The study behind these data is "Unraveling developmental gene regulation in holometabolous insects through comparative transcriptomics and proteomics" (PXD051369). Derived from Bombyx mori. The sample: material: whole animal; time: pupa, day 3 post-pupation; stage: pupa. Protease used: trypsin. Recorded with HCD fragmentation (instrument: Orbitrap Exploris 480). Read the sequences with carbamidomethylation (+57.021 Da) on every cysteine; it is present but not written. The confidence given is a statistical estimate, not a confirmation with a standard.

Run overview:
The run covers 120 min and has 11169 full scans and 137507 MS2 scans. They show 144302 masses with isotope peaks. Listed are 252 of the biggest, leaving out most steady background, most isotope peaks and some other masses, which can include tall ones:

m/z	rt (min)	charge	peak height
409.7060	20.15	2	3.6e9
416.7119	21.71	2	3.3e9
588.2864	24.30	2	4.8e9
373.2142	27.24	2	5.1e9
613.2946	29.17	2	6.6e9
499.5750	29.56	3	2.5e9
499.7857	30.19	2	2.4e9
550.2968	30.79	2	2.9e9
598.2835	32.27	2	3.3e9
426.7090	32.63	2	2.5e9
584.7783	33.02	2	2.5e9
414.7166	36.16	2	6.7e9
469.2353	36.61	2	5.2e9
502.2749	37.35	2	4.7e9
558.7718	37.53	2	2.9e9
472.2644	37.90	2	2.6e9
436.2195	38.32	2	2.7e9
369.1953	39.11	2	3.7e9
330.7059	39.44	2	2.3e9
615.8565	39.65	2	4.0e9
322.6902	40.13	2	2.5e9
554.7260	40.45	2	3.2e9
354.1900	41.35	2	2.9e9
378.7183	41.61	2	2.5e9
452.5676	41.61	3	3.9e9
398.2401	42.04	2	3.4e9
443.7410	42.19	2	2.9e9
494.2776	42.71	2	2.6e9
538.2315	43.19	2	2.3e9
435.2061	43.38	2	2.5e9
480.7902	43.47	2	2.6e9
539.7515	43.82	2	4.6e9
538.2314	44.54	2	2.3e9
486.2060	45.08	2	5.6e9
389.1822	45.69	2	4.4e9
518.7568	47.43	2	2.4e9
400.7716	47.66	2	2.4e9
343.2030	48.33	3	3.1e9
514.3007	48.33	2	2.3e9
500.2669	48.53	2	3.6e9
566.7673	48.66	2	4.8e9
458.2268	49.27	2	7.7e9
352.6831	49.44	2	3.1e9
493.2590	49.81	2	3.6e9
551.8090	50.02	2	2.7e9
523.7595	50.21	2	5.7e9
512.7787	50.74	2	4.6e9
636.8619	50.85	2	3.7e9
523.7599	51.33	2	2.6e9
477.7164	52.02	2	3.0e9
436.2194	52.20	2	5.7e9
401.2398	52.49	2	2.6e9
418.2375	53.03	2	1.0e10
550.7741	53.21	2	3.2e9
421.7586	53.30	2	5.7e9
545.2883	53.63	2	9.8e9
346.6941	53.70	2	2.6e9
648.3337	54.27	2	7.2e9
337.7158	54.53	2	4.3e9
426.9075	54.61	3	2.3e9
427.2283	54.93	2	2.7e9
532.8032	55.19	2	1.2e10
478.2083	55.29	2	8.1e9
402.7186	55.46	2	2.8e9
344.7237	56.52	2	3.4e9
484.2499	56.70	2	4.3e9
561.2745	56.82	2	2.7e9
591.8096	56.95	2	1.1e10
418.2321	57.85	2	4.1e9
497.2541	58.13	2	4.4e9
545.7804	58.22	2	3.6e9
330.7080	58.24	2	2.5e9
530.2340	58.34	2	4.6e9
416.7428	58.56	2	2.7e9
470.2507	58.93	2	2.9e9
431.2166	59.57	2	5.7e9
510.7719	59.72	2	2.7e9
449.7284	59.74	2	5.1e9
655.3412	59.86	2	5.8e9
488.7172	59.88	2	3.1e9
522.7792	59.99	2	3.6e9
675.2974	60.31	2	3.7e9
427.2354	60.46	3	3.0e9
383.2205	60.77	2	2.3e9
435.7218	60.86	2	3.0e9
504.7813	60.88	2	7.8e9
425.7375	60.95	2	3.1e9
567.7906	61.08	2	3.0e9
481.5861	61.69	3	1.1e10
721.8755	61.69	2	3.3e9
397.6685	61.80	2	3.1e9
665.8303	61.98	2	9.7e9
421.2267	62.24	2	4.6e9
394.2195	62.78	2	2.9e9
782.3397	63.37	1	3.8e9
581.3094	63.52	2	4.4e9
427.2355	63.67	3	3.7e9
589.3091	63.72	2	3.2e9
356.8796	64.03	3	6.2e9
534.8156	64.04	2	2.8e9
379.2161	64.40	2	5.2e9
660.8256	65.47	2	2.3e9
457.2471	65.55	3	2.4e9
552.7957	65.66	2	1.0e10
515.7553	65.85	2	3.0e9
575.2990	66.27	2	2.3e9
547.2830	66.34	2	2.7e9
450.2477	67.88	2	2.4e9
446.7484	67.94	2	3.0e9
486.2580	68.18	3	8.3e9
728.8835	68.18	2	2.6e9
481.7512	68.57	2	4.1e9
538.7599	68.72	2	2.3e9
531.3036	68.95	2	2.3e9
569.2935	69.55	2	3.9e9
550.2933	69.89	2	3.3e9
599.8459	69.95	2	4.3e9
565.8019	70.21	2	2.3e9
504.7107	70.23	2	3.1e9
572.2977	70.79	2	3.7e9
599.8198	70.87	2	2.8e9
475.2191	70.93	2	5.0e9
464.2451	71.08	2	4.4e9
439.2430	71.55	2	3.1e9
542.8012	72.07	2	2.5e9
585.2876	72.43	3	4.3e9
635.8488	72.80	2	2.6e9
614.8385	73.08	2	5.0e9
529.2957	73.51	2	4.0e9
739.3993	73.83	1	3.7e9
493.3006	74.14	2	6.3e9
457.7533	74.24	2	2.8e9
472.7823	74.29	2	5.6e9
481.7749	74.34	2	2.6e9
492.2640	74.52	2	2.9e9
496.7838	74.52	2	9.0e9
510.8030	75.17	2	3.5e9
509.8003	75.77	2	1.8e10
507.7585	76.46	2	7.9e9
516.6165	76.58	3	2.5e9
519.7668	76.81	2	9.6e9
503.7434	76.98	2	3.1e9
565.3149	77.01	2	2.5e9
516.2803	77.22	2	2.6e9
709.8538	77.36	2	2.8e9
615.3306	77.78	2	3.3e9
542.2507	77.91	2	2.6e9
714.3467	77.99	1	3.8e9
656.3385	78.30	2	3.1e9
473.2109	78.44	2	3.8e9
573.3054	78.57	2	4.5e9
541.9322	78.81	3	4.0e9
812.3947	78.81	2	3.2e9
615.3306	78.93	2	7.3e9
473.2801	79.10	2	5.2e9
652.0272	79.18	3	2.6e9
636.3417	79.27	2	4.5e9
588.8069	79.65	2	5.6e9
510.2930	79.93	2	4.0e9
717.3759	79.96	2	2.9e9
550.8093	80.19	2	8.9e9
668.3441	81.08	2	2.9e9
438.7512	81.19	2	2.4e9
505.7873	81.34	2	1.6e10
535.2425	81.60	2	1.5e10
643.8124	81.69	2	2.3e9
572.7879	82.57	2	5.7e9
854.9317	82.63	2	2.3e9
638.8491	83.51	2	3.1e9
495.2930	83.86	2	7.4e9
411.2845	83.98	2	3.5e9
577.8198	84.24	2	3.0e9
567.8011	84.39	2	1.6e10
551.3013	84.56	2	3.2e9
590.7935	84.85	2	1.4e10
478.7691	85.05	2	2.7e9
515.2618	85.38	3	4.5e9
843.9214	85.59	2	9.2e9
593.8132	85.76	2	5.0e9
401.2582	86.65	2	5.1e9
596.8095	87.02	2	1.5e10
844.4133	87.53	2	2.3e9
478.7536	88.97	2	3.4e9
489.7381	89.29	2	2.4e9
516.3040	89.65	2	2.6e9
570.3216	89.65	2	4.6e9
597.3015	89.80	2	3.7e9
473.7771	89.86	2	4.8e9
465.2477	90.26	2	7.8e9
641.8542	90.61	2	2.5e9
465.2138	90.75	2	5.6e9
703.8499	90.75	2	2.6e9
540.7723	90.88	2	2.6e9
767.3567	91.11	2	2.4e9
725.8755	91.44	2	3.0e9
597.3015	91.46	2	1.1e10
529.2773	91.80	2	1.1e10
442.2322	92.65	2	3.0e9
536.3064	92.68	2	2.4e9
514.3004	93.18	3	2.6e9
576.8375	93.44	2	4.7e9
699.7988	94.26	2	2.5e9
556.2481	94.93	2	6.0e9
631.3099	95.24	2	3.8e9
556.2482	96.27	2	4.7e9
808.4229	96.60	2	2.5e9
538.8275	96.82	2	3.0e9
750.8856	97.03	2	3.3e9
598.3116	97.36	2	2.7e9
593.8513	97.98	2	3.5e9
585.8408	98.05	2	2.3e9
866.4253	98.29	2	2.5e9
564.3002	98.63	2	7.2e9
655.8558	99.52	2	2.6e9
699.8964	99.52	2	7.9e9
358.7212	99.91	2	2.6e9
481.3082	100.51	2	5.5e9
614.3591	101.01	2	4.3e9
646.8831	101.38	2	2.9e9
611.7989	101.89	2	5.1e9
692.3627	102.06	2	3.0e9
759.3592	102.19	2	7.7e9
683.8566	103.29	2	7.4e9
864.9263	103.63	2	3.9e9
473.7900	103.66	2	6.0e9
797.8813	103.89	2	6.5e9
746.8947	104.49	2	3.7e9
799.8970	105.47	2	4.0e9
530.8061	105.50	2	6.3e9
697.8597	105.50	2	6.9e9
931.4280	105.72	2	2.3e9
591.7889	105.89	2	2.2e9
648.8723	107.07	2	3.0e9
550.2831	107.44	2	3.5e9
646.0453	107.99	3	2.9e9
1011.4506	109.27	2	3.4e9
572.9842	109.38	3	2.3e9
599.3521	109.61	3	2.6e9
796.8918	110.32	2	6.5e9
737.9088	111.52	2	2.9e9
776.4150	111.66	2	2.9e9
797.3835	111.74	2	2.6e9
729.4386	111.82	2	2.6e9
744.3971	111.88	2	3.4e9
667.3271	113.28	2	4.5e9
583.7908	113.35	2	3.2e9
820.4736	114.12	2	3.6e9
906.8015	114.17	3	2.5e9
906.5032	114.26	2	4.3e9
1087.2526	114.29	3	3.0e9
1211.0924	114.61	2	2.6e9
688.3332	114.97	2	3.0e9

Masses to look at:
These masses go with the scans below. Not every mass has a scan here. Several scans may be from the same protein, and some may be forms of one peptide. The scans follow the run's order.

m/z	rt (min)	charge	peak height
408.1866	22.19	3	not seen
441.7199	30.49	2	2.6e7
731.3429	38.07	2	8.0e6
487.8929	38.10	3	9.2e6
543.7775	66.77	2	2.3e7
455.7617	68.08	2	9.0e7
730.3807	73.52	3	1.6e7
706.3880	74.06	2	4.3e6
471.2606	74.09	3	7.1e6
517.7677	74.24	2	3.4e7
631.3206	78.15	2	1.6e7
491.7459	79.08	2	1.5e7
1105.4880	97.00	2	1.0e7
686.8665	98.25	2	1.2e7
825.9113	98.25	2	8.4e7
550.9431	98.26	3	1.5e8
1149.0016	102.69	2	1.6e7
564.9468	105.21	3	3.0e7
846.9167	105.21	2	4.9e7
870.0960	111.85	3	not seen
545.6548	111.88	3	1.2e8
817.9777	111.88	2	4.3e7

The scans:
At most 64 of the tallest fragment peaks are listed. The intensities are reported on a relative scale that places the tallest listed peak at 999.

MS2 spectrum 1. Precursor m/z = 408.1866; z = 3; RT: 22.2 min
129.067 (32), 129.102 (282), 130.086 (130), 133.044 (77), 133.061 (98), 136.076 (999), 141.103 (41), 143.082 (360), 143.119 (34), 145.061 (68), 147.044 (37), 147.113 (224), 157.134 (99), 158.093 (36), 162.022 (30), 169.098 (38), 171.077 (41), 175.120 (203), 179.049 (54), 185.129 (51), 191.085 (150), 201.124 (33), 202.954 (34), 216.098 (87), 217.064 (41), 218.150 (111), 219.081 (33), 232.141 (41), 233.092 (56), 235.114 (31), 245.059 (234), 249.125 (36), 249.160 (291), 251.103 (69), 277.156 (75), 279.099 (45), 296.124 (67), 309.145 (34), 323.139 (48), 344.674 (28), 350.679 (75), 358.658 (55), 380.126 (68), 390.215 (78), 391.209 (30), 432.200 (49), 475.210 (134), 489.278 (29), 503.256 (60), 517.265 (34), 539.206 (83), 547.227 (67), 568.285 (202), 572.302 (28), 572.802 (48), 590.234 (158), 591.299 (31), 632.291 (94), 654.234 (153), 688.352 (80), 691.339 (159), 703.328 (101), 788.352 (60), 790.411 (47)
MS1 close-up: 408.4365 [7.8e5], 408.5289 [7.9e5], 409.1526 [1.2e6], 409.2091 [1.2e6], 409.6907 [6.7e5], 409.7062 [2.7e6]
Matched peaks: -
Candidate peptides: unidentified

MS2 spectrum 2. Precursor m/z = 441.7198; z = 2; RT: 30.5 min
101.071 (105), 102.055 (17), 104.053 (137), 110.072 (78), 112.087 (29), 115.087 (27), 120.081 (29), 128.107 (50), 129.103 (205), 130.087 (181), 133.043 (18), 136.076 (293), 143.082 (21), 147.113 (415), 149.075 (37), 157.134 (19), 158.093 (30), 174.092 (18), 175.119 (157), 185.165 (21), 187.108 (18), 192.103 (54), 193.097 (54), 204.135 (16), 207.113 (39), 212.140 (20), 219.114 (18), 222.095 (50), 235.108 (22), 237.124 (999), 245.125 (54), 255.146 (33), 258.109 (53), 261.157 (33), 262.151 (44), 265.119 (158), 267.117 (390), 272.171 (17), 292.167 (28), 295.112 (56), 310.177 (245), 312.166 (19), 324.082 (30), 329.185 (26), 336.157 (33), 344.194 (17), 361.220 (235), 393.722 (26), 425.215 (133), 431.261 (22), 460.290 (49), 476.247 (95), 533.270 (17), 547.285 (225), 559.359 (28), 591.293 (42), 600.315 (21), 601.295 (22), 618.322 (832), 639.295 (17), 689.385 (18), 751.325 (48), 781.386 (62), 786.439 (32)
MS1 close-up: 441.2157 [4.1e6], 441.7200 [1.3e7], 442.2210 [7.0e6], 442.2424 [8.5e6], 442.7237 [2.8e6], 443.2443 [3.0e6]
Matched peaks:
  175.119 y1
  262.151 y2
  361.220 y3
  476.247 y4
  547.285 y5
  618.322 y6
  781.386 y7
  265.119 b2
  336.157 b3
  158.093 y1-17
  245.125 y2-17
  344.194 y3-17
  600.315 y6-18
  601.295 y6-17
  237.124 a2
  115.087 int. AA-28
  143.082 int. AA
  187.108 int. VS
  207.113 int. YA-28
  235.108 int. YA
  258.109 int. AAD
  112.087 imm R-17
  136.076 imm Y
Candidate peptides:
- TYAADVSR, firm, 99%
Protein: Hcy-binding domain-containing protein (A0A8R2LU76)

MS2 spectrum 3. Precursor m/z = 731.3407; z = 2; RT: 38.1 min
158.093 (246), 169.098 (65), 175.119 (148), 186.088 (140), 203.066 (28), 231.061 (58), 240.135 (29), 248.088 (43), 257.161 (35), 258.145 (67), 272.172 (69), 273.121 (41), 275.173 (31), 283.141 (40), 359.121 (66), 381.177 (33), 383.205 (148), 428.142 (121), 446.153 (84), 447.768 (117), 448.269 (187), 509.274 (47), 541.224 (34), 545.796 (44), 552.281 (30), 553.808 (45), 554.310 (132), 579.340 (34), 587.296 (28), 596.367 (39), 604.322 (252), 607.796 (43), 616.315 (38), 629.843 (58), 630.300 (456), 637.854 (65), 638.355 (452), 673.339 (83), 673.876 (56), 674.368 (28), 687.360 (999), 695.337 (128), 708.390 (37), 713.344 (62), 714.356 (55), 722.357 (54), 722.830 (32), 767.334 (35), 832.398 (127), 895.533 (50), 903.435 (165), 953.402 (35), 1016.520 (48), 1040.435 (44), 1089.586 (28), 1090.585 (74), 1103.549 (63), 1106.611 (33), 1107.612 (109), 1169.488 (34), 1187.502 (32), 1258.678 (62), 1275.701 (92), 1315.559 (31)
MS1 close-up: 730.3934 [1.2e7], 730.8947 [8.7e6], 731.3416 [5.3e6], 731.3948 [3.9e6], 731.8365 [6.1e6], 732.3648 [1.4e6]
Matched peaks:
  275.173 y2
  509.274 y4
  695.337 y6
  832.398 y7
  903.435 y8
  1016.520 y9
  1103.549 y10
  552.281 y10^2+
  616.315 y11^2+
  231.061 b2
  359.121 b3
  446.153 b4
  767.334 b7
  953.402 b9
  1040.435 b10
  1187.502 b11
  1315.559 b12
  257.161 y2-18
  258.145 y2-17
  607.796 y11-17^2+
  428.142 b4-18
  541.224 b5-18
  1169.488 b11-18
  203.066 a2
  722.830 p-17^2+
Candidate peptides:
- DDQSIAHGESFQK, good, 90%
Protein: Hcy-binding domain-containing protein (A0A8R2LU76)

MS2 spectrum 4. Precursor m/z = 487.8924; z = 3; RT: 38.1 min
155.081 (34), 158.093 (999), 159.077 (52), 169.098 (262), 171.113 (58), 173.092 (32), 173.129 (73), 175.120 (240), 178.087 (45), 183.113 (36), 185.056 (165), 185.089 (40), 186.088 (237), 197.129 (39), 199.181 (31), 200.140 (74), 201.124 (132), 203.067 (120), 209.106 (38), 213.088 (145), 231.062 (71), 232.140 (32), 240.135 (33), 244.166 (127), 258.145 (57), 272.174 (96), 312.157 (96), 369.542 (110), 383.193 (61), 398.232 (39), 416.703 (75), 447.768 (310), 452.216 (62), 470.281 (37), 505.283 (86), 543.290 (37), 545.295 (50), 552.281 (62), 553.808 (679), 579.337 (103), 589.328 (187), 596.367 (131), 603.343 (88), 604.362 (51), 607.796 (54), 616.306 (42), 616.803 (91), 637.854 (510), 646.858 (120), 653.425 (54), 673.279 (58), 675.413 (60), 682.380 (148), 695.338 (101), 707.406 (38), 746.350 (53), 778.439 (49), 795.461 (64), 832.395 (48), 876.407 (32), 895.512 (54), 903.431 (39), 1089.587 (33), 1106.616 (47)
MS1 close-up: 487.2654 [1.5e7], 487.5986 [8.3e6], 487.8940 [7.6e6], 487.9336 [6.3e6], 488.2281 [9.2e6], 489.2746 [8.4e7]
Same neutral mass as scan 3, at another charge and at about the same time. Shared peaks include that scan's b2, y6, y7, y8, y10^2+ and y11^2+.
Matched peaks:
  695.338 y6
  832.395 y7
  416.703 y7^2+
  903.431 y8
  452.216 y8^2+
  552.281 y10^2+
  616.306 y11^2+
  231.062 b2
  258.145 y2-17
  607.796 y11-17^2+
  203.067 a2
Candidate peptides:
- DDQSIAHGESFQK, good, 90%
Protein: Hcy-binding domain-containing protein (A0A8R2LU76)

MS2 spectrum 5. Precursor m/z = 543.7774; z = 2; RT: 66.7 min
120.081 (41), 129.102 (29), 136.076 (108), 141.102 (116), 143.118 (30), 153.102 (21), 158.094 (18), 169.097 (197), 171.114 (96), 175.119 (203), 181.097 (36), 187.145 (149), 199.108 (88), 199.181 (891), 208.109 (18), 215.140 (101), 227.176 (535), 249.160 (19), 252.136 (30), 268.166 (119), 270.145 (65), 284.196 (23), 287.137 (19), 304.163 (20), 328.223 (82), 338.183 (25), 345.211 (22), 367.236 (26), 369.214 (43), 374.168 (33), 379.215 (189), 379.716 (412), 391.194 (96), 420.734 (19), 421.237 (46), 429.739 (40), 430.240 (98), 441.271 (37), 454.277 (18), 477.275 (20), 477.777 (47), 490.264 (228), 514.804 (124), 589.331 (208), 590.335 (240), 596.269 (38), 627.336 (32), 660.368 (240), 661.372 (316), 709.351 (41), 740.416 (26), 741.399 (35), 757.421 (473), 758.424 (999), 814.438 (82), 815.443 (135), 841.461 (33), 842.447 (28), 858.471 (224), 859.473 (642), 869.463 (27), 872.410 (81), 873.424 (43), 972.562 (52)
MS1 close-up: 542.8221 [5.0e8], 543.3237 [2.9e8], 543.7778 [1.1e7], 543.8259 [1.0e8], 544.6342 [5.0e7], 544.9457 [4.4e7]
Matched peaks:
  175.119 y1
  338.183 y2
  596.269 y4
  709.351 y5
  872.410 y6
  215.140 b2
  158.094 y1-17
  187.145 a2
  136.076 imm Y
Candidate peptides:
- TLYLEEYR, good, 90%
Protein: Hcy-binding domain-containing protein (A0A8R2LU76)
Likely interfering peptide: LITPAVVSER/2 at m/z 542.82, with b2 227.176, y2 304.163, b3 328.223, y3 391.194, y4 490.264, y5 589.331, y6 660.368, y7 757.421, y8 858.471

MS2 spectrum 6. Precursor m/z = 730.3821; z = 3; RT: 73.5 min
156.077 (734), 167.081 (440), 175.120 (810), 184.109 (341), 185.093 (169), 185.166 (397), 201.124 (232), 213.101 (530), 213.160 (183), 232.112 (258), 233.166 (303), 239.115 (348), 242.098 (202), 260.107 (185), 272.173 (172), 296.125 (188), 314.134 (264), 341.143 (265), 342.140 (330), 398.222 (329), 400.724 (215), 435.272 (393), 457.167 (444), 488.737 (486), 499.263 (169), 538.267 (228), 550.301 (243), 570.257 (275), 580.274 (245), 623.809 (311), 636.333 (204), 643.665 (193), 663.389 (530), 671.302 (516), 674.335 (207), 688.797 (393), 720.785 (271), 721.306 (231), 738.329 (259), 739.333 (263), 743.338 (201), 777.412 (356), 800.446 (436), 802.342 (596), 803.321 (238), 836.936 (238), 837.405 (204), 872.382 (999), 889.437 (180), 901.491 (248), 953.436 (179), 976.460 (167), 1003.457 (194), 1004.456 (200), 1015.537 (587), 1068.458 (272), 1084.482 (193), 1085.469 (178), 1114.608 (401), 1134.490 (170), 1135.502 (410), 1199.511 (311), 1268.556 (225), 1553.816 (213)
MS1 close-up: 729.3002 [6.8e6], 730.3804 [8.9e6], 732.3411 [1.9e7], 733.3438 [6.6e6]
Matched peaks:
  175.120 y1
  435.272 y3
  550.301 y4
  663.389 y5
  800.446 y6
  400.724 y6^2+
  901.491 y7
  1015.537 y8
  1114.608 y9
  1553.816 y13
  777.412 y13^2+
  643.665 y16^3+
  398.222 b3
  499.263 b4
  636.333 b5
  976.460 b8
  488.737 b8^2+
  538.267 b9^2+
  836.936 y14-18^2+
  233.166 a2
Candidate peptides:
- FIHTHPNEVVNTHLDFLR, firm, 99%
Protein: Hcy-binding domain-containing protein (A0A8R2LU76)
Likely interfering peptide: VIDHDYEPDTTVMTIDEGH/3 at m/z 729.66, with y1 156.077, y2 213.101, b2 213.160, y3 342.140, y4 457.167, y5 570.257, b5 580.274, y6 671.302, b6 743.338, y7 802.342, b7 872.382

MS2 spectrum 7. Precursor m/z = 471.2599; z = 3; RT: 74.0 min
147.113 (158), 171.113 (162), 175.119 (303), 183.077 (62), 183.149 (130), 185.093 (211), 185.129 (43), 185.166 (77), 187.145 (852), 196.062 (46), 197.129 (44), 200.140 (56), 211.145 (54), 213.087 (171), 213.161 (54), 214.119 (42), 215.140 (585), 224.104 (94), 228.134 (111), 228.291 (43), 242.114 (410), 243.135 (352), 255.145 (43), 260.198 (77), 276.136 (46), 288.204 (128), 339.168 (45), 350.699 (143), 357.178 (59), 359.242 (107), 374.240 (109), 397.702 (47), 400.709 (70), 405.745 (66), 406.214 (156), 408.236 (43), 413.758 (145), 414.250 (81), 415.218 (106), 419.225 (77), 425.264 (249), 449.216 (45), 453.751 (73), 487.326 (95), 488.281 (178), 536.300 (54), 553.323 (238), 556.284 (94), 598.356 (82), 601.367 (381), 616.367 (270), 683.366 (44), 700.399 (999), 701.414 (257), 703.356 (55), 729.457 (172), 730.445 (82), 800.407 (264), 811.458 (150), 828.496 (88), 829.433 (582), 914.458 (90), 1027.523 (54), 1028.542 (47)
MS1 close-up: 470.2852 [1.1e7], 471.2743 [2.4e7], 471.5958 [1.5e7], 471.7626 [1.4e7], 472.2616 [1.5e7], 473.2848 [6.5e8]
Matched peaks:
  147.113 y1
  419.225 y4
  556.284 y5
  703.356 y6
  800.407 y7
  400.709 y7^2+
  914.458 y8
  1027.523 y9
  215.140 b2
  449.216 y8-17^2+
  197.129 b2-18
  488.281 b9-18^2+
  187.145 a2
Candidate peptides:
- TLAVLNPFHGQSK, firm, 99%
Protein: Protein YIPF (101744716, A0A8R2ANA8)

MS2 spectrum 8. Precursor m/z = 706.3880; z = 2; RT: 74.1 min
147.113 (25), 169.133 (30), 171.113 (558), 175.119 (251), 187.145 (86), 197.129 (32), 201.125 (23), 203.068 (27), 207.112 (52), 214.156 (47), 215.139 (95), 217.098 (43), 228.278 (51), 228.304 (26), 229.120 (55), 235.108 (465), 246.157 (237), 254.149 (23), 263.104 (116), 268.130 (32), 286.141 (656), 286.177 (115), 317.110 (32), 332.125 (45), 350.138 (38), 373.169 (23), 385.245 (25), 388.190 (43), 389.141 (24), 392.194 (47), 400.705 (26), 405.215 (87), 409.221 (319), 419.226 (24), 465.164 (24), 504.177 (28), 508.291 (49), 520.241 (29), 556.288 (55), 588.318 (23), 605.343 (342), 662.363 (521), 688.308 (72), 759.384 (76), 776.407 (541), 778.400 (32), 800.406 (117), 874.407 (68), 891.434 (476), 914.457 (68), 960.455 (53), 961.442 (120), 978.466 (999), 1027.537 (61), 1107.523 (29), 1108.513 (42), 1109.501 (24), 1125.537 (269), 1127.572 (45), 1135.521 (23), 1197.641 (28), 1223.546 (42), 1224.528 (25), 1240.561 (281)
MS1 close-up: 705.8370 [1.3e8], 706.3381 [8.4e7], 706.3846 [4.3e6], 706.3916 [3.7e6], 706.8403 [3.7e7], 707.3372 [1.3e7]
Same neutral mass as scan 7, at another charge and at about the same time. The peaks in common include that scan's b2, y1, y4, y5, y7, y7^2+, y8 and y9.
Matched peaks:
  147.113 y1
  419.226 y4
  556.288 y5
  800.406 y7
  400.705 y7^2+
  914.457 y8
  1027.537 y9
  1197.641 y11
  215.139 b2
  286.177 b3
  385.245 b4
  392.194 y7-17^2+
  197.129 b2-18
  187.145 a2
Candidate peptides:
- TLAVLNPFHGQSK, good, 90%
Protein: Protein YIPF (101744716, A0A8R2ANA8)
Likely interfering peptide: GLDFSDNGPVYAR/2 at m/z 705.84, with b2 171.113, y1 175.119, y2 246.157, b3 286.141, y3 409.221, y4 508.291, b5 520.241, y5 605.343, y6 662.363, y7 776.407, y8 891.434, y9 978.466, y10 1125.537, y11 1240.561

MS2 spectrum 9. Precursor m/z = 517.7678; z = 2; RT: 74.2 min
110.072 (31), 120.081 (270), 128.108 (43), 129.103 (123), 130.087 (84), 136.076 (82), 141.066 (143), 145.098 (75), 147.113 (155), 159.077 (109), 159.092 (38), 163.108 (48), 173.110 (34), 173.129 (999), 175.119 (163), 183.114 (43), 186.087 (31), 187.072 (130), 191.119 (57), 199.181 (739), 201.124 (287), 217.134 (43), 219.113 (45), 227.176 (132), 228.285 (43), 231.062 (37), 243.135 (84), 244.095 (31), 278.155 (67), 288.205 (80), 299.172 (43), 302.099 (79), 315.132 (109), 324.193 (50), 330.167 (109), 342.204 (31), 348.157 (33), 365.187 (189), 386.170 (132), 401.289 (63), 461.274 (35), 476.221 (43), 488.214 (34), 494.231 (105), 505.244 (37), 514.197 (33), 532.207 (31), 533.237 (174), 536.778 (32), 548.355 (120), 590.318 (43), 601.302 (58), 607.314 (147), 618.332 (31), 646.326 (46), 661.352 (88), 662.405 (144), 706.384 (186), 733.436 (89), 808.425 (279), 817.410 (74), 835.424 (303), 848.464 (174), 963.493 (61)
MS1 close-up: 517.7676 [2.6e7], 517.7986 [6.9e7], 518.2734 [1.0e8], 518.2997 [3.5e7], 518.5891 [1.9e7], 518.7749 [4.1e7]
Matched peaks:
  175.119 y1
  288.205 y2
  401.289 y3
  548.355 y4
  662.405 y5
  733.436 y6
  848.464 y7
  963.493 y8
  187.072 b2
  302.099 b3
  159.077 a2
  120.081 imm F
Candidate peptides:
- ADDANFLLR, firm, 99%
Protein: Protein YIPF (101744716, A0A8R2ANA8)
Likely interfering peptide: SLEVLESMK/2 at m/z 518.27, with y1 147.113, b2 201.124, y2 278.155, b3 330.167, y3 365.187, y4 494.231, y5 607.314, y6 706.384, y7 835.424

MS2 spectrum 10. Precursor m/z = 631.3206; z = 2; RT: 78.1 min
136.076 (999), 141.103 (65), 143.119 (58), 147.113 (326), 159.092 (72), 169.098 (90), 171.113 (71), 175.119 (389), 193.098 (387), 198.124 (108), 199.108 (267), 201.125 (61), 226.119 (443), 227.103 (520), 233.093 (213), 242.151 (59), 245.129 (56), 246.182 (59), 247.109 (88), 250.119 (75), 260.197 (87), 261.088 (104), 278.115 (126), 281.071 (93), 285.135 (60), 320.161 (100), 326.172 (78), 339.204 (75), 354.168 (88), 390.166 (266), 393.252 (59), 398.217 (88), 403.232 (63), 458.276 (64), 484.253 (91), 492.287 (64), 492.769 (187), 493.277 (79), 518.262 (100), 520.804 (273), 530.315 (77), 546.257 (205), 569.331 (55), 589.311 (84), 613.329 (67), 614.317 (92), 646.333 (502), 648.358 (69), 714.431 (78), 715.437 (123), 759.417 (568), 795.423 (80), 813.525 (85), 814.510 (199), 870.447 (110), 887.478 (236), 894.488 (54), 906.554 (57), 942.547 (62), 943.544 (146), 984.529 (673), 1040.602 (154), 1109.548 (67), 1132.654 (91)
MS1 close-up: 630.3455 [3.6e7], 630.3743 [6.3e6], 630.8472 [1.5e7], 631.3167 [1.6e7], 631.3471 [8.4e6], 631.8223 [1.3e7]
Matched peaks:
  175.119 y1
  403.232 y3
  589.311 y4
  646.333 y5
  759.417 y6
  887.478 y7
  984.529 y8
  492.769 y8^2+
  278.115 b2
  870.447 y7-17
  484.253 y8-17^2+
  261.088 b2-17
  250.119 a2
  143.119 int. IG-28
  171.113 int. IG
  198.124 int. PQ-28
  226.119 int. PQ
  242.151 int. QI
  339.204 int. PQI
  136.076 imm Y
  159.092 imm W
Candidate peptides:
- YNPQIGWIDR, firm, 99%
Protein: Hcy-binding domain-containing protein (A0A8R2LU76)
Likely interfering peptide: GYPEVALHFVK/2 at m/z 630.35, with y1 147.113, y2 246.182, y3 393.252, b5 546.257, y6 714.431, y8 942.547

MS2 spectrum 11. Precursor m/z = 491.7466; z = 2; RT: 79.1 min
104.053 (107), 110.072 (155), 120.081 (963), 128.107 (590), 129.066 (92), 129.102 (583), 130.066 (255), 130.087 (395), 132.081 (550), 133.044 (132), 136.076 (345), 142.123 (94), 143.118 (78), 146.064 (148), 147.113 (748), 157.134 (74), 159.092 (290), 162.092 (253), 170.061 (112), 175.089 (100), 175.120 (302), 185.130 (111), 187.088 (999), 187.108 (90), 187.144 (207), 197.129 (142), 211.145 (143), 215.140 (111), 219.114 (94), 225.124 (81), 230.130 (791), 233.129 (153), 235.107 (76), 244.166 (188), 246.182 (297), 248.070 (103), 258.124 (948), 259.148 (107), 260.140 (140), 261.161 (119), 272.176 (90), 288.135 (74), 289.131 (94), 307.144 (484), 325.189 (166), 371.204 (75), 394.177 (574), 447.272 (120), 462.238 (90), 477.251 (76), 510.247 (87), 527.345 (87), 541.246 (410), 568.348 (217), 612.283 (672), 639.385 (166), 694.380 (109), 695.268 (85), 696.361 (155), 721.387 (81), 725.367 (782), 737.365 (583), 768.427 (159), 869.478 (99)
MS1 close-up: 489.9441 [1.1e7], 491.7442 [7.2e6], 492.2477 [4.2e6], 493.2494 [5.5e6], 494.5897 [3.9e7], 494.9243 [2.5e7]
Matched peaks:
  147.113 y1
  307.144 y2
  394.177 y3
  541.246 y4
  612.283 y5
  725.367 y6
  258.124 b2
  129.102 y1-18
  130.087 y1-17
  230.130 a2
  157.134 int. LA-28
  185.130 int. LA
  219.114 int. AF
  235.107 int. FS
  248.070 int. SC
  120.081 imm F
  133.044 imm C(cam)
  159.092 imm W
Candidate peptides:
- AWLAFSCK, firm, 99%
Protein: Hcy-binding domain-containing protein (A0A8R2LU76)

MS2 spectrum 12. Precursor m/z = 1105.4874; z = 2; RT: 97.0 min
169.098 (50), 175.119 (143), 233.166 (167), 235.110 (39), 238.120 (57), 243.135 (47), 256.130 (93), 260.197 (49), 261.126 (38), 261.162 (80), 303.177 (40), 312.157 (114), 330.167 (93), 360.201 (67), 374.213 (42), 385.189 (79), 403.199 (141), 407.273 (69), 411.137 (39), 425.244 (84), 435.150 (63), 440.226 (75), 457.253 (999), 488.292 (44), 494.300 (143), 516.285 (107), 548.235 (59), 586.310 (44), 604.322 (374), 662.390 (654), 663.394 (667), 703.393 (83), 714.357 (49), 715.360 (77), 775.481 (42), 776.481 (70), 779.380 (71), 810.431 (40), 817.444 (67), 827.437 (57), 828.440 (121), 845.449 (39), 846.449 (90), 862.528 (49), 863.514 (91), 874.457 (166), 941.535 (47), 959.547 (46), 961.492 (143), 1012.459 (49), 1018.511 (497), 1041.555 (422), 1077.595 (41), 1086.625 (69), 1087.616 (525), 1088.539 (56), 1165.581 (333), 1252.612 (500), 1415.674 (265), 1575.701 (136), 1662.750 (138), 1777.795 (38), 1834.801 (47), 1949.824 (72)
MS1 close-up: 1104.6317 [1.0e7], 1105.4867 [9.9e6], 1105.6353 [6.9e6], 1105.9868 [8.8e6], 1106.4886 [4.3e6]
Matched peaks:
  175.119 y1
  303.177 y3
  360.201 y4
  457.253 y5
  604.322 y6
  703.393 y7
  817.444 y8
  874.457 y9
  961.492 y10
  1018.511 y11
  1165.581 y12
  1252.612 y13
  1415.674 y14
  1575.701 y15
  1662.750 y16
  1834.801 y18
  1949.824 y19
  261.162 b2
  548.235 b5
  440.226 y5-17
  233.166 a2
  235.110 int. SF
  411.137 int. SCY
  435.150 int. FDGD
Candidate peptides:
- LFDGDSCYSFGSGNVFPGGAR, firm, 99%
Protein: thioredoxin-dependent peroxiredoxin (101735759, W8FW07)

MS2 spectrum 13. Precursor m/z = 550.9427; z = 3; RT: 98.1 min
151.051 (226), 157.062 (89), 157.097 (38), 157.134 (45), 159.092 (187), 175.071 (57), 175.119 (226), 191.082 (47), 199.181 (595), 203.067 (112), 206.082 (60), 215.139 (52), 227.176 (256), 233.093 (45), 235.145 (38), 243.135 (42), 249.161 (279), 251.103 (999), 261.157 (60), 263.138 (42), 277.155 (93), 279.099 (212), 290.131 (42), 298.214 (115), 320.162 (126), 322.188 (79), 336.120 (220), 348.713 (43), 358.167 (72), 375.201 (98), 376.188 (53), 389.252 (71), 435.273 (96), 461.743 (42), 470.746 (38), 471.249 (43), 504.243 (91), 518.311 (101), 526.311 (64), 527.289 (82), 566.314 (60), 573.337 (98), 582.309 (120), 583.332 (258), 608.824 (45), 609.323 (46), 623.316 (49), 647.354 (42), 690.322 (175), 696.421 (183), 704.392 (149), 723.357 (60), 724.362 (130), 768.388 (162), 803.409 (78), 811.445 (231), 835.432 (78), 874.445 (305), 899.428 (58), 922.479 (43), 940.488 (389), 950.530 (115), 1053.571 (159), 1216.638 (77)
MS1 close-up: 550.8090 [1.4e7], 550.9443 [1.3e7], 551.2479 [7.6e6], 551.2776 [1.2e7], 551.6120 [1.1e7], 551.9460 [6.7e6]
Matched peaks:
  175.119 y1
  389.252 y3
  526.311 y4
  583.332 y5
  696.421 y6
  348.713 y6^2+
  811.445 y7
  940.488 y8
  470.746 y8^2+
  1053.571 y9
  527.289 y9^2+
  1216.638 y10
  608.824 y10^2+
  279.099 b2
  336.120 b3
  922.479 y8-18
  461.743 y8-18^2+
  251.103 a2
  157.097 int. GV
  215.139 int. TL
  235.145 int. VY-28
  243.135 int. LE
  249.161 int. YL-28
  263.138 int. VY
  277.155 int. YL
  320.162 int. YGV
  471.249 int. LEDL
  609.323 y10^2+ isotope
Candidate peptides:
- DYGVYLEDLGHTLR, firm, 99%
Protein: thioredoxin-dependent peroxiredoxin (101735759, W8FW07)
Likely interfering peptide: SDMWM(+15.99)IFR/2 at m/z 551.25, with b2 203.067, y2 322.188, y3 435.273, y4 582.309, y5 768.388, y6 899.428

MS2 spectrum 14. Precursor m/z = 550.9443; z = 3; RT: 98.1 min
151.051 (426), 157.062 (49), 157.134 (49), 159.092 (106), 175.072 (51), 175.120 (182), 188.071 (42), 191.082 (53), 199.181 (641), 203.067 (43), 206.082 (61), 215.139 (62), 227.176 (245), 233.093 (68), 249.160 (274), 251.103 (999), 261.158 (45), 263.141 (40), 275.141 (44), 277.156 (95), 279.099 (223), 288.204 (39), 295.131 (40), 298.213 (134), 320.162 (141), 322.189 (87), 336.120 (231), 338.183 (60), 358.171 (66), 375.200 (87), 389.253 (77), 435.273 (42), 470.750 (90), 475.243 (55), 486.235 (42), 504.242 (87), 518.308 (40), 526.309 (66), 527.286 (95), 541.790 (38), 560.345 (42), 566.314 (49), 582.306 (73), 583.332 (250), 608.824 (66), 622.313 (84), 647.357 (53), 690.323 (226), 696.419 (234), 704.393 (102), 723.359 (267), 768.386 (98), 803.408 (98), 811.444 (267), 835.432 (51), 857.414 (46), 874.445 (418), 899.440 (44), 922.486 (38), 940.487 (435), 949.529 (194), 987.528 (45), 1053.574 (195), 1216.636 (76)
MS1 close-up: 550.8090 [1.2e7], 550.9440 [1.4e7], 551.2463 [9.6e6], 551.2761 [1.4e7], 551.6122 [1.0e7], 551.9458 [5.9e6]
Same precursor as scan 13 and at about the same time. Shared peaks include scan 13's y6, y7, y8, y8^2+, y9, y9^2+, y10 and y10^2+.
Matched peaks:
  175.120 y1
  288.204 y2
  389.253 y3
  526.309 y4
  583.332 y5
  696.419 y6
  811.444 y7
  940.487 y8
  470.750 y8^2+
  1053.574 y9
  527.286 y9^2+
  1216.636 y10
  608.824 y10^2+
  279.099 b2
  336.120 b3
  922.486 y8-18
  251.103 a2
  215.139 int. TL
  249.160 int. YL-28
  263.141 int. VY
  277.156 int. YL
  320.162 int. YGV
Candidate peptides:
- DYGVYLEDLGHTLR, firm, 99%
Protein: thioredoxin-dependent peroxiredoxin (101735759, W8FW07)

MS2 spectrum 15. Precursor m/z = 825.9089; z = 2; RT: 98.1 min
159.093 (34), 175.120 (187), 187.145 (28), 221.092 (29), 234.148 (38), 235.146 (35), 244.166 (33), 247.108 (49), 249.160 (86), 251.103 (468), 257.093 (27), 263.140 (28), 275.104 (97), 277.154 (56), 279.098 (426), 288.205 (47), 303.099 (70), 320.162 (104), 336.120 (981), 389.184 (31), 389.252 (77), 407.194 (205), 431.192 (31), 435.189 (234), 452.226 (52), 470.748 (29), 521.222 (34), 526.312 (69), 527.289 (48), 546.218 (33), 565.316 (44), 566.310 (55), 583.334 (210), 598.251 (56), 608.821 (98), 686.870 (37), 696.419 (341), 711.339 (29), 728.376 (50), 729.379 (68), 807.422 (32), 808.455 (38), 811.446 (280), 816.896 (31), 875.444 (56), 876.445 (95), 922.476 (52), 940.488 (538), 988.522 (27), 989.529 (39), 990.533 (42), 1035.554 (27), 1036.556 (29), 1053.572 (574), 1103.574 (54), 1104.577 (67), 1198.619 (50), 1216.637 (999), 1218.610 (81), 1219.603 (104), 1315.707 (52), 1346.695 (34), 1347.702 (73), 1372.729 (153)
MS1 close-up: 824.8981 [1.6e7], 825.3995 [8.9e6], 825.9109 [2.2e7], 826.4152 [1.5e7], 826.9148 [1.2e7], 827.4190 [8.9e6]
The same neutral mass as scan 13, in a different charge state and at about the same time. The peaks in common include scan 13's y6, y7, y8, y8^2+, y9, y9^2+, y10 and y10^2+.
Matched peaks:
  175.120 y1
  288.205 y2
  389.252 y3
  526.312 y4
  583.334 y5
  696.419 y6
  811.446 y7
  940.488 y8
  470.748 y8^2+
  1053.572 y9
  527.289 y9^2+
  1216.637 y10
  608.821 y10^2+
  1315.707 y11
  1372.729 y12
  686.870 y12^2+
  279.098 b2
  336.120 b3
  435.189 b4
  598.251 b5
  711.339 b6
  566.310 y5-17
  922.476 y8-18
  1035.554 y9-18
  1198.619 y10-18
  251.103 a2
  407.194 a4
  221.092 int. YG
  235.146 int. VY-28
  249.160 int. YL-28
  263.140 int. VY
  277.154 int. YL
  320.162 int. YGV
  521.222 int. YLED
  1036.556 y9-18 isotope
Candidate peptides:
- DYGVYLEDLGHTLR, firm, 99%
Protein: thioredoxin-dependent peroxiredoxin (101735759, W8FW07)

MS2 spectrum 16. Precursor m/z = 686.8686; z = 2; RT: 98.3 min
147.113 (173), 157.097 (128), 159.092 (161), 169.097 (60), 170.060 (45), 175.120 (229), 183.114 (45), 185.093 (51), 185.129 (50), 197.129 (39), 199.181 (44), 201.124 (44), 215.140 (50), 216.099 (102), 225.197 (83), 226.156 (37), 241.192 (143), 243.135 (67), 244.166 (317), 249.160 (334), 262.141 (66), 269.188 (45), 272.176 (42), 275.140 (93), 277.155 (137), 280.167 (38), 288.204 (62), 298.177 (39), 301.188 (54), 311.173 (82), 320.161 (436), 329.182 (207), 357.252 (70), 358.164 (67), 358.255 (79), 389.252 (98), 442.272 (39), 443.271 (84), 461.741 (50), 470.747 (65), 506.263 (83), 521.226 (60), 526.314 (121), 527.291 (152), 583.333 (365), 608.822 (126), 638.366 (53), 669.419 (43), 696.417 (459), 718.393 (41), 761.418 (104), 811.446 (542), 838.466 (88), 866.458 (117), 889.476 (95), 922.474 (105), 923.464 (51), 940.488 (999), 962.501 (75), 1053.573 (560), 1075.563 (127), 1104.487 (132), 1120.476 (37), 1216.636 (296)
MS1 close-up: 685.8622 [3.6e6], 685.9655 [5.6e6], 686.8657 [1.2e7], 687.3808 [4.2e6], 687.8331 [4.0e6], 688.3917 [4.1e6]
Against scan 15, the neutral mass is about 278.08 Da lighter. The two peak together, so the shorter may have broken off the longer in the ion source. Shared peaks include that scan's y6, y7, y8, y8^2+, y9, y9^2+, y10 and y10^2+. Shifted by that mass: that scan's b5 to 320.161 (b3 here).
Matched peaks:
  175.120 y1
  288.204 y2
  389.252 y3
  526.314 y4
  583.333 y5
  696.417 y6
  811.446 y7
  940.488 y8
  470.747 y8^2+
  1053.573 y9
  527.291 y9^2+
  1216.636 y10
  608.822 y10^2+
  157.097 b2
  320.161 b3
  922.474 y8-18
  923.464 y8-17
  461.741 y8-18^2+
  197.129 int. TL-18
  215.140 int. TL
  243.135 int. LE
  249.160 int. YL-28
  277.155 int. YL
  358.164 int. LED
  521.226 int. YLED
Candidate peptides:
- GVYLEDLGHTLR, firm, 99%
Protein: thioredoxin-dependent peroxiredoxin (101735759, W8FW07)

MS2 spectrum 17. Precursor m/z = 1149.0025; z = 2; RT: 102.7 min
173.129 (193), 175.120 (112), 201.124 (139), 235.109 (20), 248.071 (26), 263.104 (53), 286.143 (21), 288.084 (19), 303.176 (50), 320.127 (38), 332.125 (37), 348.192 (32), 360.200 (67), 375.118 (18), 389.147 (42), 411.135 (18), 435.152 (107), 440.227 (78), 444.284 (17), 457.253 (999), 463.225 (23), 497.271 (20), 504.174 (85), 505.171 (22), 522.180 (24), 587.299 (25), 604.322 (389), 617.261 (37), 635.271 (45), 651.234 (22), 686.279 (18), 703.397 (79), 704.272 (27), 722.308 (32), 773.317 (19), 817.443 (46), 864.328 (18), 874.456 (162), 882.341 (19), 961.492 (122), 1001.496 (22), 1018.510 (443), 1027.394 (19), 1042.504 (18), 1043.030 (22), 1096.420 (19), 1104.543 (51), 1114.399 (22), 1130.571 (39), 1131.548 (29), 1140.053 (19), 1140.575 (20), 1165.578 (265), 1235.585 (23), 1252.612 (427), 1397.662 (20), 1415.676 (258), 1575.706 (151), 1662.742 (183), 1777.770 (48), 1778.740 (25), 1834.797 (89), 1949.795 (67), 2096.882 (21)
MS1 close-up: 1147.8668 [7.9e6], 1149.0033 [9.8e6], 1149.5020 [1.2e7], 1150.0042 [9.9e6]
Compared with scan 12, this peptide measures about 87.03 Da heavier. Shared peaks include scan 12's y10, y11, y12, y13, y14, y15, y16 and y18. Moved by the same mass: scan 12's b2 to 348.192 (b3 here), b5 to 635.271 (b6 here).
Matched peaks:
  175.120 y1
  303.176 y3
  360.200 y4
  457.253 y5
  604.322 y6
  703.397 y7
  817.443 y8
  874.456 y9
  961.492 y10
  1018.510 y11
  1165.578 y12
  1252.612 y13
  1415.676 y14
  1575.706 y15
  1662.742 y16
  1777.770 y17
  1834.797 y18
  2096.882 y20
  201.124 b2
  348.192 b3
  463.225 b4
  635.271 b6
  722.308 b7
  882.341 b8
  440.227 y5-17
  587.299 y6-17
  1235.585 y13-17
  1397.662 y14-18
  617.261 b6-18
  864.328 b8-18
  1027.394 b9-18
  173.129 a2
  235.109 int. SF
  248.071 int. SC
  263.104 int. FD
  288.084 int. DGD
  320.127 int. FDG
  375.118 int. DGDS
  411.135 int. SCY
  435.152 int. FDGD
Candidate peptides:
- SLFDGDSCYSFGSGNVFPGGAR, firm, 99%
Protein: thioredoxin-dependent peroxiredoxin (101735759, W8FW07)

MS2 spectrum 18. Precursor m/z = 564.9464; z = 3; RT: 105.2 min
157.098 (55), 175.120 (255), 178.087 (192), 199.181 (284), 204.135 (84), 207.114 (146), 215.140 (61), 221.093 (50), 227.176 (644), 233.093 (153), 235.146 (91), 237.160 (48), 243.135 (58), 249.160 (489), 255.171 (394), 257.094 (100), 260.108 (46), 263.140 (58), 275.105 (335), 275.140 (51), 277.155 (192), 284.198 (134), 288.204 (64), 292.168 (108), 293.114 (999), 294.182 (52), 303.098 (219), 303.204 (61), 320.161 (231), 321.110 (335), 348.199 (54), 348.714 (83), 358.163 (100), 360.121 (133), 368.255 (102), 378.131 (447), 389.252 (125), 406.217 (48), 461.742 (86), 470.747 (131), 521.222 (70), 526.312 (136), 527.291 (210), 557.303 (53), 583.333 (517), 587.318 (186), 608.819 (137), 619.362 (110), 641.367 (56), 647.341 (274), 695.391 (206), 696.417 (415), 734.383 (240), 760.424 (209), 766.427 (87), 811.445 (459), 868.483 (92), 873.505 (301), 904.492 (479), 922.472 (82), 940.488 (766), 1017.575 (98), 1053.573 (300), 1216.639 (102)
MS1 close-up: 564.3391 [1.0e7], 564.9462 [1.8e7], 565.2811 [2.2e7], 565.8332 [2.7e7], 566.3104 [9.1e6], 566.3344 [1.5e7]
Relative to scan 14, the neutral mass is about 42.01 Da heavier. Recurring here: that scan's y6, y7, y8, y8^2+, y9, y9^2+, y10 and y10^2+. Shifted by that mass: scan 14's b2 to 321.110, b3 to 378.131.
Matched peaks:
  175.120 y1
  288.204 y2
  389.252 y3
  526.312 y4
  583.333 y5
  292.168 y5^2+
  696.417 y6
  348.714 y6^2+
  811.445 y7
  940.488 y8
  470.747 y8^2+
  1053.573 y9
  527.291 y9^2+
  1216.639 y10
  608.819 y10^2+
  321.110 b2
  378.131 b3
  922.472 y8-18
  461.742 y8-18^2+
  303.098 b2-18
  360.121 b3-18
  293.114 a2
  157.098 int. GV
  215.140 int. TL
  221.093 int. YG
  235.146 int. VY-28
  243.135 int. LE
  249.160 int. YL-28
  263.140 int. VY
  277.155 int. YL
  320.161 int. YGV
  358.163 int. LED
  521.222 int. YLED
Candidate peptides:
- (+42.01)-DYGVYLEDLGHTLR, fair, 80%
Protein: thioredoxin-dependent peroxiredoxin (101735759, W8FW07), if the peptide is right

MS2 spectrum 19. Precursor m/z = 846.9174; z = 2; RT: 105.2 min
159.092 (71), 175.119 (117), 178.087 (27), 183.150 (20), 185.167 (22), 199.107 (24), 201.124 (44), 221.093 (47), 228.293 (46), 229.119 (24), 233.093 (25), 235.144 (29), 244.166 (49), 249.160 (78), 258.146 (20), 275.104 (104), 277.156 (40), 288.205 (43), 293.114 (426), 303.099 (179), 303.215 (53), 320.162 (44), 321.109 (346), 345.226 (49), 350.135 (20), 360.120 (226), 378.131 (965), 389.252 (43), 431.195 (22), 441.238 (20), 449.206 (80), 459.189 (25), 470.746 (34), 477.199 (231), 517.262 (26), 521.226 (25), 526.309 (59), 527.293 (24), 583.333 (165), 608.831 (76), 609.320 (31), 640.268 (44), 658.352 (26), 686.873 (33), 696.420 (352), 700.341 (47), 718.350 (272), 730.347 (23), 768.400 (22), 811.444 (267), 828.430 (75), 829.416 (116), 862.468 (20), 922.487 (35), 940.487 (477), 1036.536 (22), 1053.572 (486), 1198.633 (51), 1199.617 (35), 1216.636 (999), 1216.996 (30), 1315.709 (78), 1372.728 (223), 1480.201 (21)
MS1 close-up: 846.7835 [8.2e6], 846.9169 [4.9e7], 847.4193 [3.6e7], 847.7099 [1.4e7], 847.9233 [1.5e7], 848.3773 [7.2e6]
Relative to scan 14, the neutral mass is about 42.01 Da heavier. Shared peaks include scan 14's y5, y6, y7, y8, y8^2+, y9, y9^2+ and y10. Shifted by that mass: that scan's b2 to 321.109, b3 to 378.131.
Matched peaks:
  175.119 y1
  288.205 y2
  389.252 y3
  526.309 y4
  583.333 y5
  696.420 y6
  811.444 y7
  940.487 y8
  470.746 y8^2+
  1053.572 y9
  527.293 y9^2+
  1216.636 y10
  1315.709 y11
  658.352 y11^2+
  1372.728 y12
  686.873 y12^2+
  768.400 y13^2+
  321.109 b2
  378.131 b3
  477.199 b4
  640.268 b5
  922.487 y8-18
  1036.536 y9-17
  1198.633 y10-18
  1199.617 y10-17
  303.099 b2-18
  360.120 b3-18
  459.189 b4-18
  293.114 a2
  350.135 a3
  449.206 a4
  201.124 int. DL-28
  221.093 int. YG
  229.119 int. DL
  249.160 int. YL-28
  277.156 int. YL
  320.162 int. YGV
  521.226 int. YLED
Candidate peptides:
- (+42.01)-DYGVYLEDLGHTLR, fair, 80%
Protein: thioredoxin-dependent peroxiredoxin (101735759, W8FW07), if the peptide is right

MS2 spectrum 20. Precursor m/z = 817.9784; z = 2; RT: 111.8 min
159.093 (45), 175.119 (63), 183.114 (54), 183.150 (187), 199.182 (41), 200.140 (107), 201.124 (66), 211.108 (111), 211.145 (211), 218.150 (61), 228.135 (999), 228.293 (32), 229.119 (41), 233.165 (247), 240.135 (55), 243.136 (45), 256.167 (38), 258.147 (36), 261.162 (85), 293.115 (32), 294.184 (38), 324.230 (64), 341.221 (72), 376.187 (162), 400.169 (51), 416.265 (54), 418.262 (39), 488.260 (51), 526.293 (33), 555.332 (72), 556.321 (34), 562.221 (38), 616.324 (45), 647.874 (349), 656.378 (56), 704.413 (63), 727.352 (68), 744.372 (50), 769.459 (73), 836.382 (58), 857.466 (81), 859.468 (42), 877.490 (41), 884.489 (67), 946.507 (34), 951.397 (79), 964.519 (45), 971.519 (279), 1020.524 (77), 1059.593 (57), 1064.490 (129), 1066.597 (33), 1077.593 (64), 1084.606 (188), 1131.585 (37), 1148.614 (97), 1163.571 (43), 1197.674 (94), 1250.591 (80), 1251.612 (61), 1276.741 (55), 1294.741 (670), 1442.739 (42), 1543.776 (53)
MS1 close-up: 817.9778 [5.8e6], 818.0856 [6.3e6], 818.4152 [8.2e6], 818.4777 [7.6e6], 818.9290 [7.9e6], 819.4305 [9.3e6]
Matched peaks:
  218.150 y2
  418.262 y4
  555.332 y5
  656.378 y6
  769.459 y7
  884.489 y8
  971.519 y9
  1084.606 y10
  1197.674 y11
  1294.741 y12
  647.874 y12^2+
  704.413 y13^2+
  228.135 b2
  341.221 b3
  201.124 y2-17
  1066.597 y10-18
  1276.741 y12-18
  211.108 b2-17
  200.140 a2
  183.150 int. IP-28
  211.145 int. IP
  229.119 int. DL
  324.230 int. IPL
Candidate peptides:
- INIPLLSDLTHSIAK, firm, 99%
Protein: thioredoxin-dependent peroxiredoxin (101735759, W8FW07)
Likely interfering peptide: FLDIYEKTFFQYLQQGHFK/3 at m/z 818.09, with b2 261.162, y2 294.184, b3 376.187, y4 488.260, y5 616.324, y7 857.466, y8 1020.524, y12 1543.776

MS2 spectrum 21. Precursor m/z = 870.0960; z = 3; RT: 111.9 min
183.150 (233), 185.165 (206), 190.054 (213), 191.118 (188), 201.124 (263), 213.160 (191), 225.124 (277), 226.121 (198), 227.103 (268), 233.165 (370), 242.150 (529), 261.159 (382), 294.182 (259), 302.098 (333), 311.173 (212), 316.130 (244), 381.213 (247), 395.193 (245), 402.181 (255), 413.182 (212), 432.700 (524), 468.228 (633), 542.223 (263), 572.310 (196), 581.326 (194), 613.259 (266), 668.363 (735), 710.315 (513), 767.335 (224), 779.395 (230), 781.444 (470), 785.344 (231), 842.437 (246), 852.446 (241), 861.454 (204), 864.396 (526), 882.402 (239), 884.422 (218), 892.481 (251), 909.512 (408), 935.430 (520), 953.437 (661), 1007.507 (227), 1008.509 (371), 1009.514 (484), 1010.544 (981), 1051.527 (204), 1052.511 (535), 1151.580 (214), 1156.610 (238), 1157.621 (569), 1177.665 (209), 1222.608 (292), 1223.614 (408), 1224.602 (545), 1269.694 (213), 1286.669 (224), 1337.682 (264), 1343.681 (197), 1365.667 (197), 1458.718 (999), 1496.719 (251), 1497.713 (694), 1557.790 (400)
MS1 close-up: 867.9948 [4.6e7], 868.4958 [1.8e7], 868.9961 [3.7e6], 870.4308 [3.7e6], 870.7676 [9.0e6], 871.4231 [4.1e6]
Matched peaks:
  294.182 y2
  381.213 y3
  581.326 y5
  668.363 y6
  781.444 y7
  909.512 y8
  1010.544 y9
  1157.621 y10
  1286.669 y11
  1343.681 y12
  395.193 b4
  710.315 b6
  882.402 b8
  953.437 b9
  1052.511 b10
  1151.580 b11
  892.481 y8-17
  864.396 b8-18
  935.430 b9-18
  413.182 int. PEW
  542.223 int. PEWE
  613.259 int. PEWEA
Candidate peptides:
- PAPEWEATAVVNGEFTQLSLSSFK, good, 90%
Protein: thioredoxin-dependent peroxiredoxin (101735759, W8FW07)

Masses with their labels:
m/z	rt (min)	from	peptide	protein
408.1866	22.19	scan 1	no label	-
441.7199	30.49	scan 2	TYAADVSR	Hcy-binding domain-containing protein (A0A8R2LU76)
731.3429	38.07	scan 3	DDQSIAHGESFQK	Hcy-binding domain-containing protein (A0A8R2LU76)
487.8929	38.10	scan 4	DDQSIAHGESFQK	Hcy-binding domain-containing protein (A0A8R2LU76)
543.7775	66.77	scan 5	TLYLEEYR	Hcy-binding domain-containing protein (A0A8R2LU76)
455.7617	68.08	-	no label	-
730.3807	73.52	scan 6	FIHTHPNEVVNTHLDFLR	Hcy-binding domain-containing protein (A0A8R2LU76)
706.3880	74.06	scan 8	TLAVLNPFHGQSK	Protein YIPF (A0A8R2ANA8)
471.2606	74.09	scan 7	TLAVLNPFHGQSK	Protein YIPF (A0A8R2ANA8)
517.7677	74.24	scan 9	ADDANFLLR	Protein YIPF (A0A8R2ANA8)
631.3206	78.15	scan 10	YNPQIGWIDR	Hcy-binding domain-containing protein (A0A8R2LU76)
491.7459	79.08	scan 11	AWLAFSCK	Hcy-binding domain-containing protein (A0A8R2LU76)
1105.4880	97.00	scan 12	LFDGDSCYSFGSGNVFPGGAR	thioredoxin-dependent peroxiredoxin (W8FW07)
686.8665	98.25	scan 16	GVYLEDLGHTLR	thioredoxin-dependent peroxiredoxin (W8FW07)
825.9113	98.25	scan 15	DYGVYLEDLGHTLR	thioredoxin-dependent peroxiredoxin (W8FW07)
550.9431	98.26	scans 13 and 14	DYGVYLEDLGHTLR	thioredoxin-dependent peroxiredoxin (W8FW07)
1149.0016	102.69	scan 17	SLFDGDSCYSFGSGNVFPGGAR	thioredoxin-dependent peroxiredoxin (W8FW07)
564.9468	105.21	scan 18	(+42.01)-DYGVYLEDLGHTLR (uncertain)	thioredoxin-dependent peroxiredoxin (W8FW07), if the peptide is right
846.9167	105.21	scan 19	(+42.01)-DYGVYLEDLGHTLR (uncertain)	thioredoxin-dependent peroxiredoxin (W8FW07), if the peptide is right
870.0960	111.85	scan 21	PAPEWEATAVVNGEFTQLSLSSFK	thioredoxin-dependent peroxiredoxin (W8FW07)
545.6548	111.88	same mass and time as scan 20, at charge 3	INIPLLSDLTHSIAK	thioredoxin-dependent peroxiredoxin (W8FW07)
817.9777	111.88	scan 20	INIPLLSDLTHSIAK	thioredoxin-dependent peroxiredoxin (W8FW07)

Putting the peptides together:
- Scans 2, 3, 4, 5, 6, 10 and 11: 6 peptides of Hcy-binding domain-containing protein (A0A8R2LU76). These scans cover residues 43-60, 105-112, 198-218, 272-281 and 308-315 of its 340 residues.
- Scans 7, 8 and 9: 2 peptides of Protein YIPF (101744716, A0A8R2ANA8). These scans cover residues 106-127 of its 264 residues.
- Scans 12, 13, 14, 15, 16, 17, 20 and 21: 6 peptides of thioredoxin-dependent peroxiredoxin (101735759, W8FW07). These scans cover residues 21-42, 58-81 and 146-174 of its 247 residues. Scans 18 and 19 may belong here too.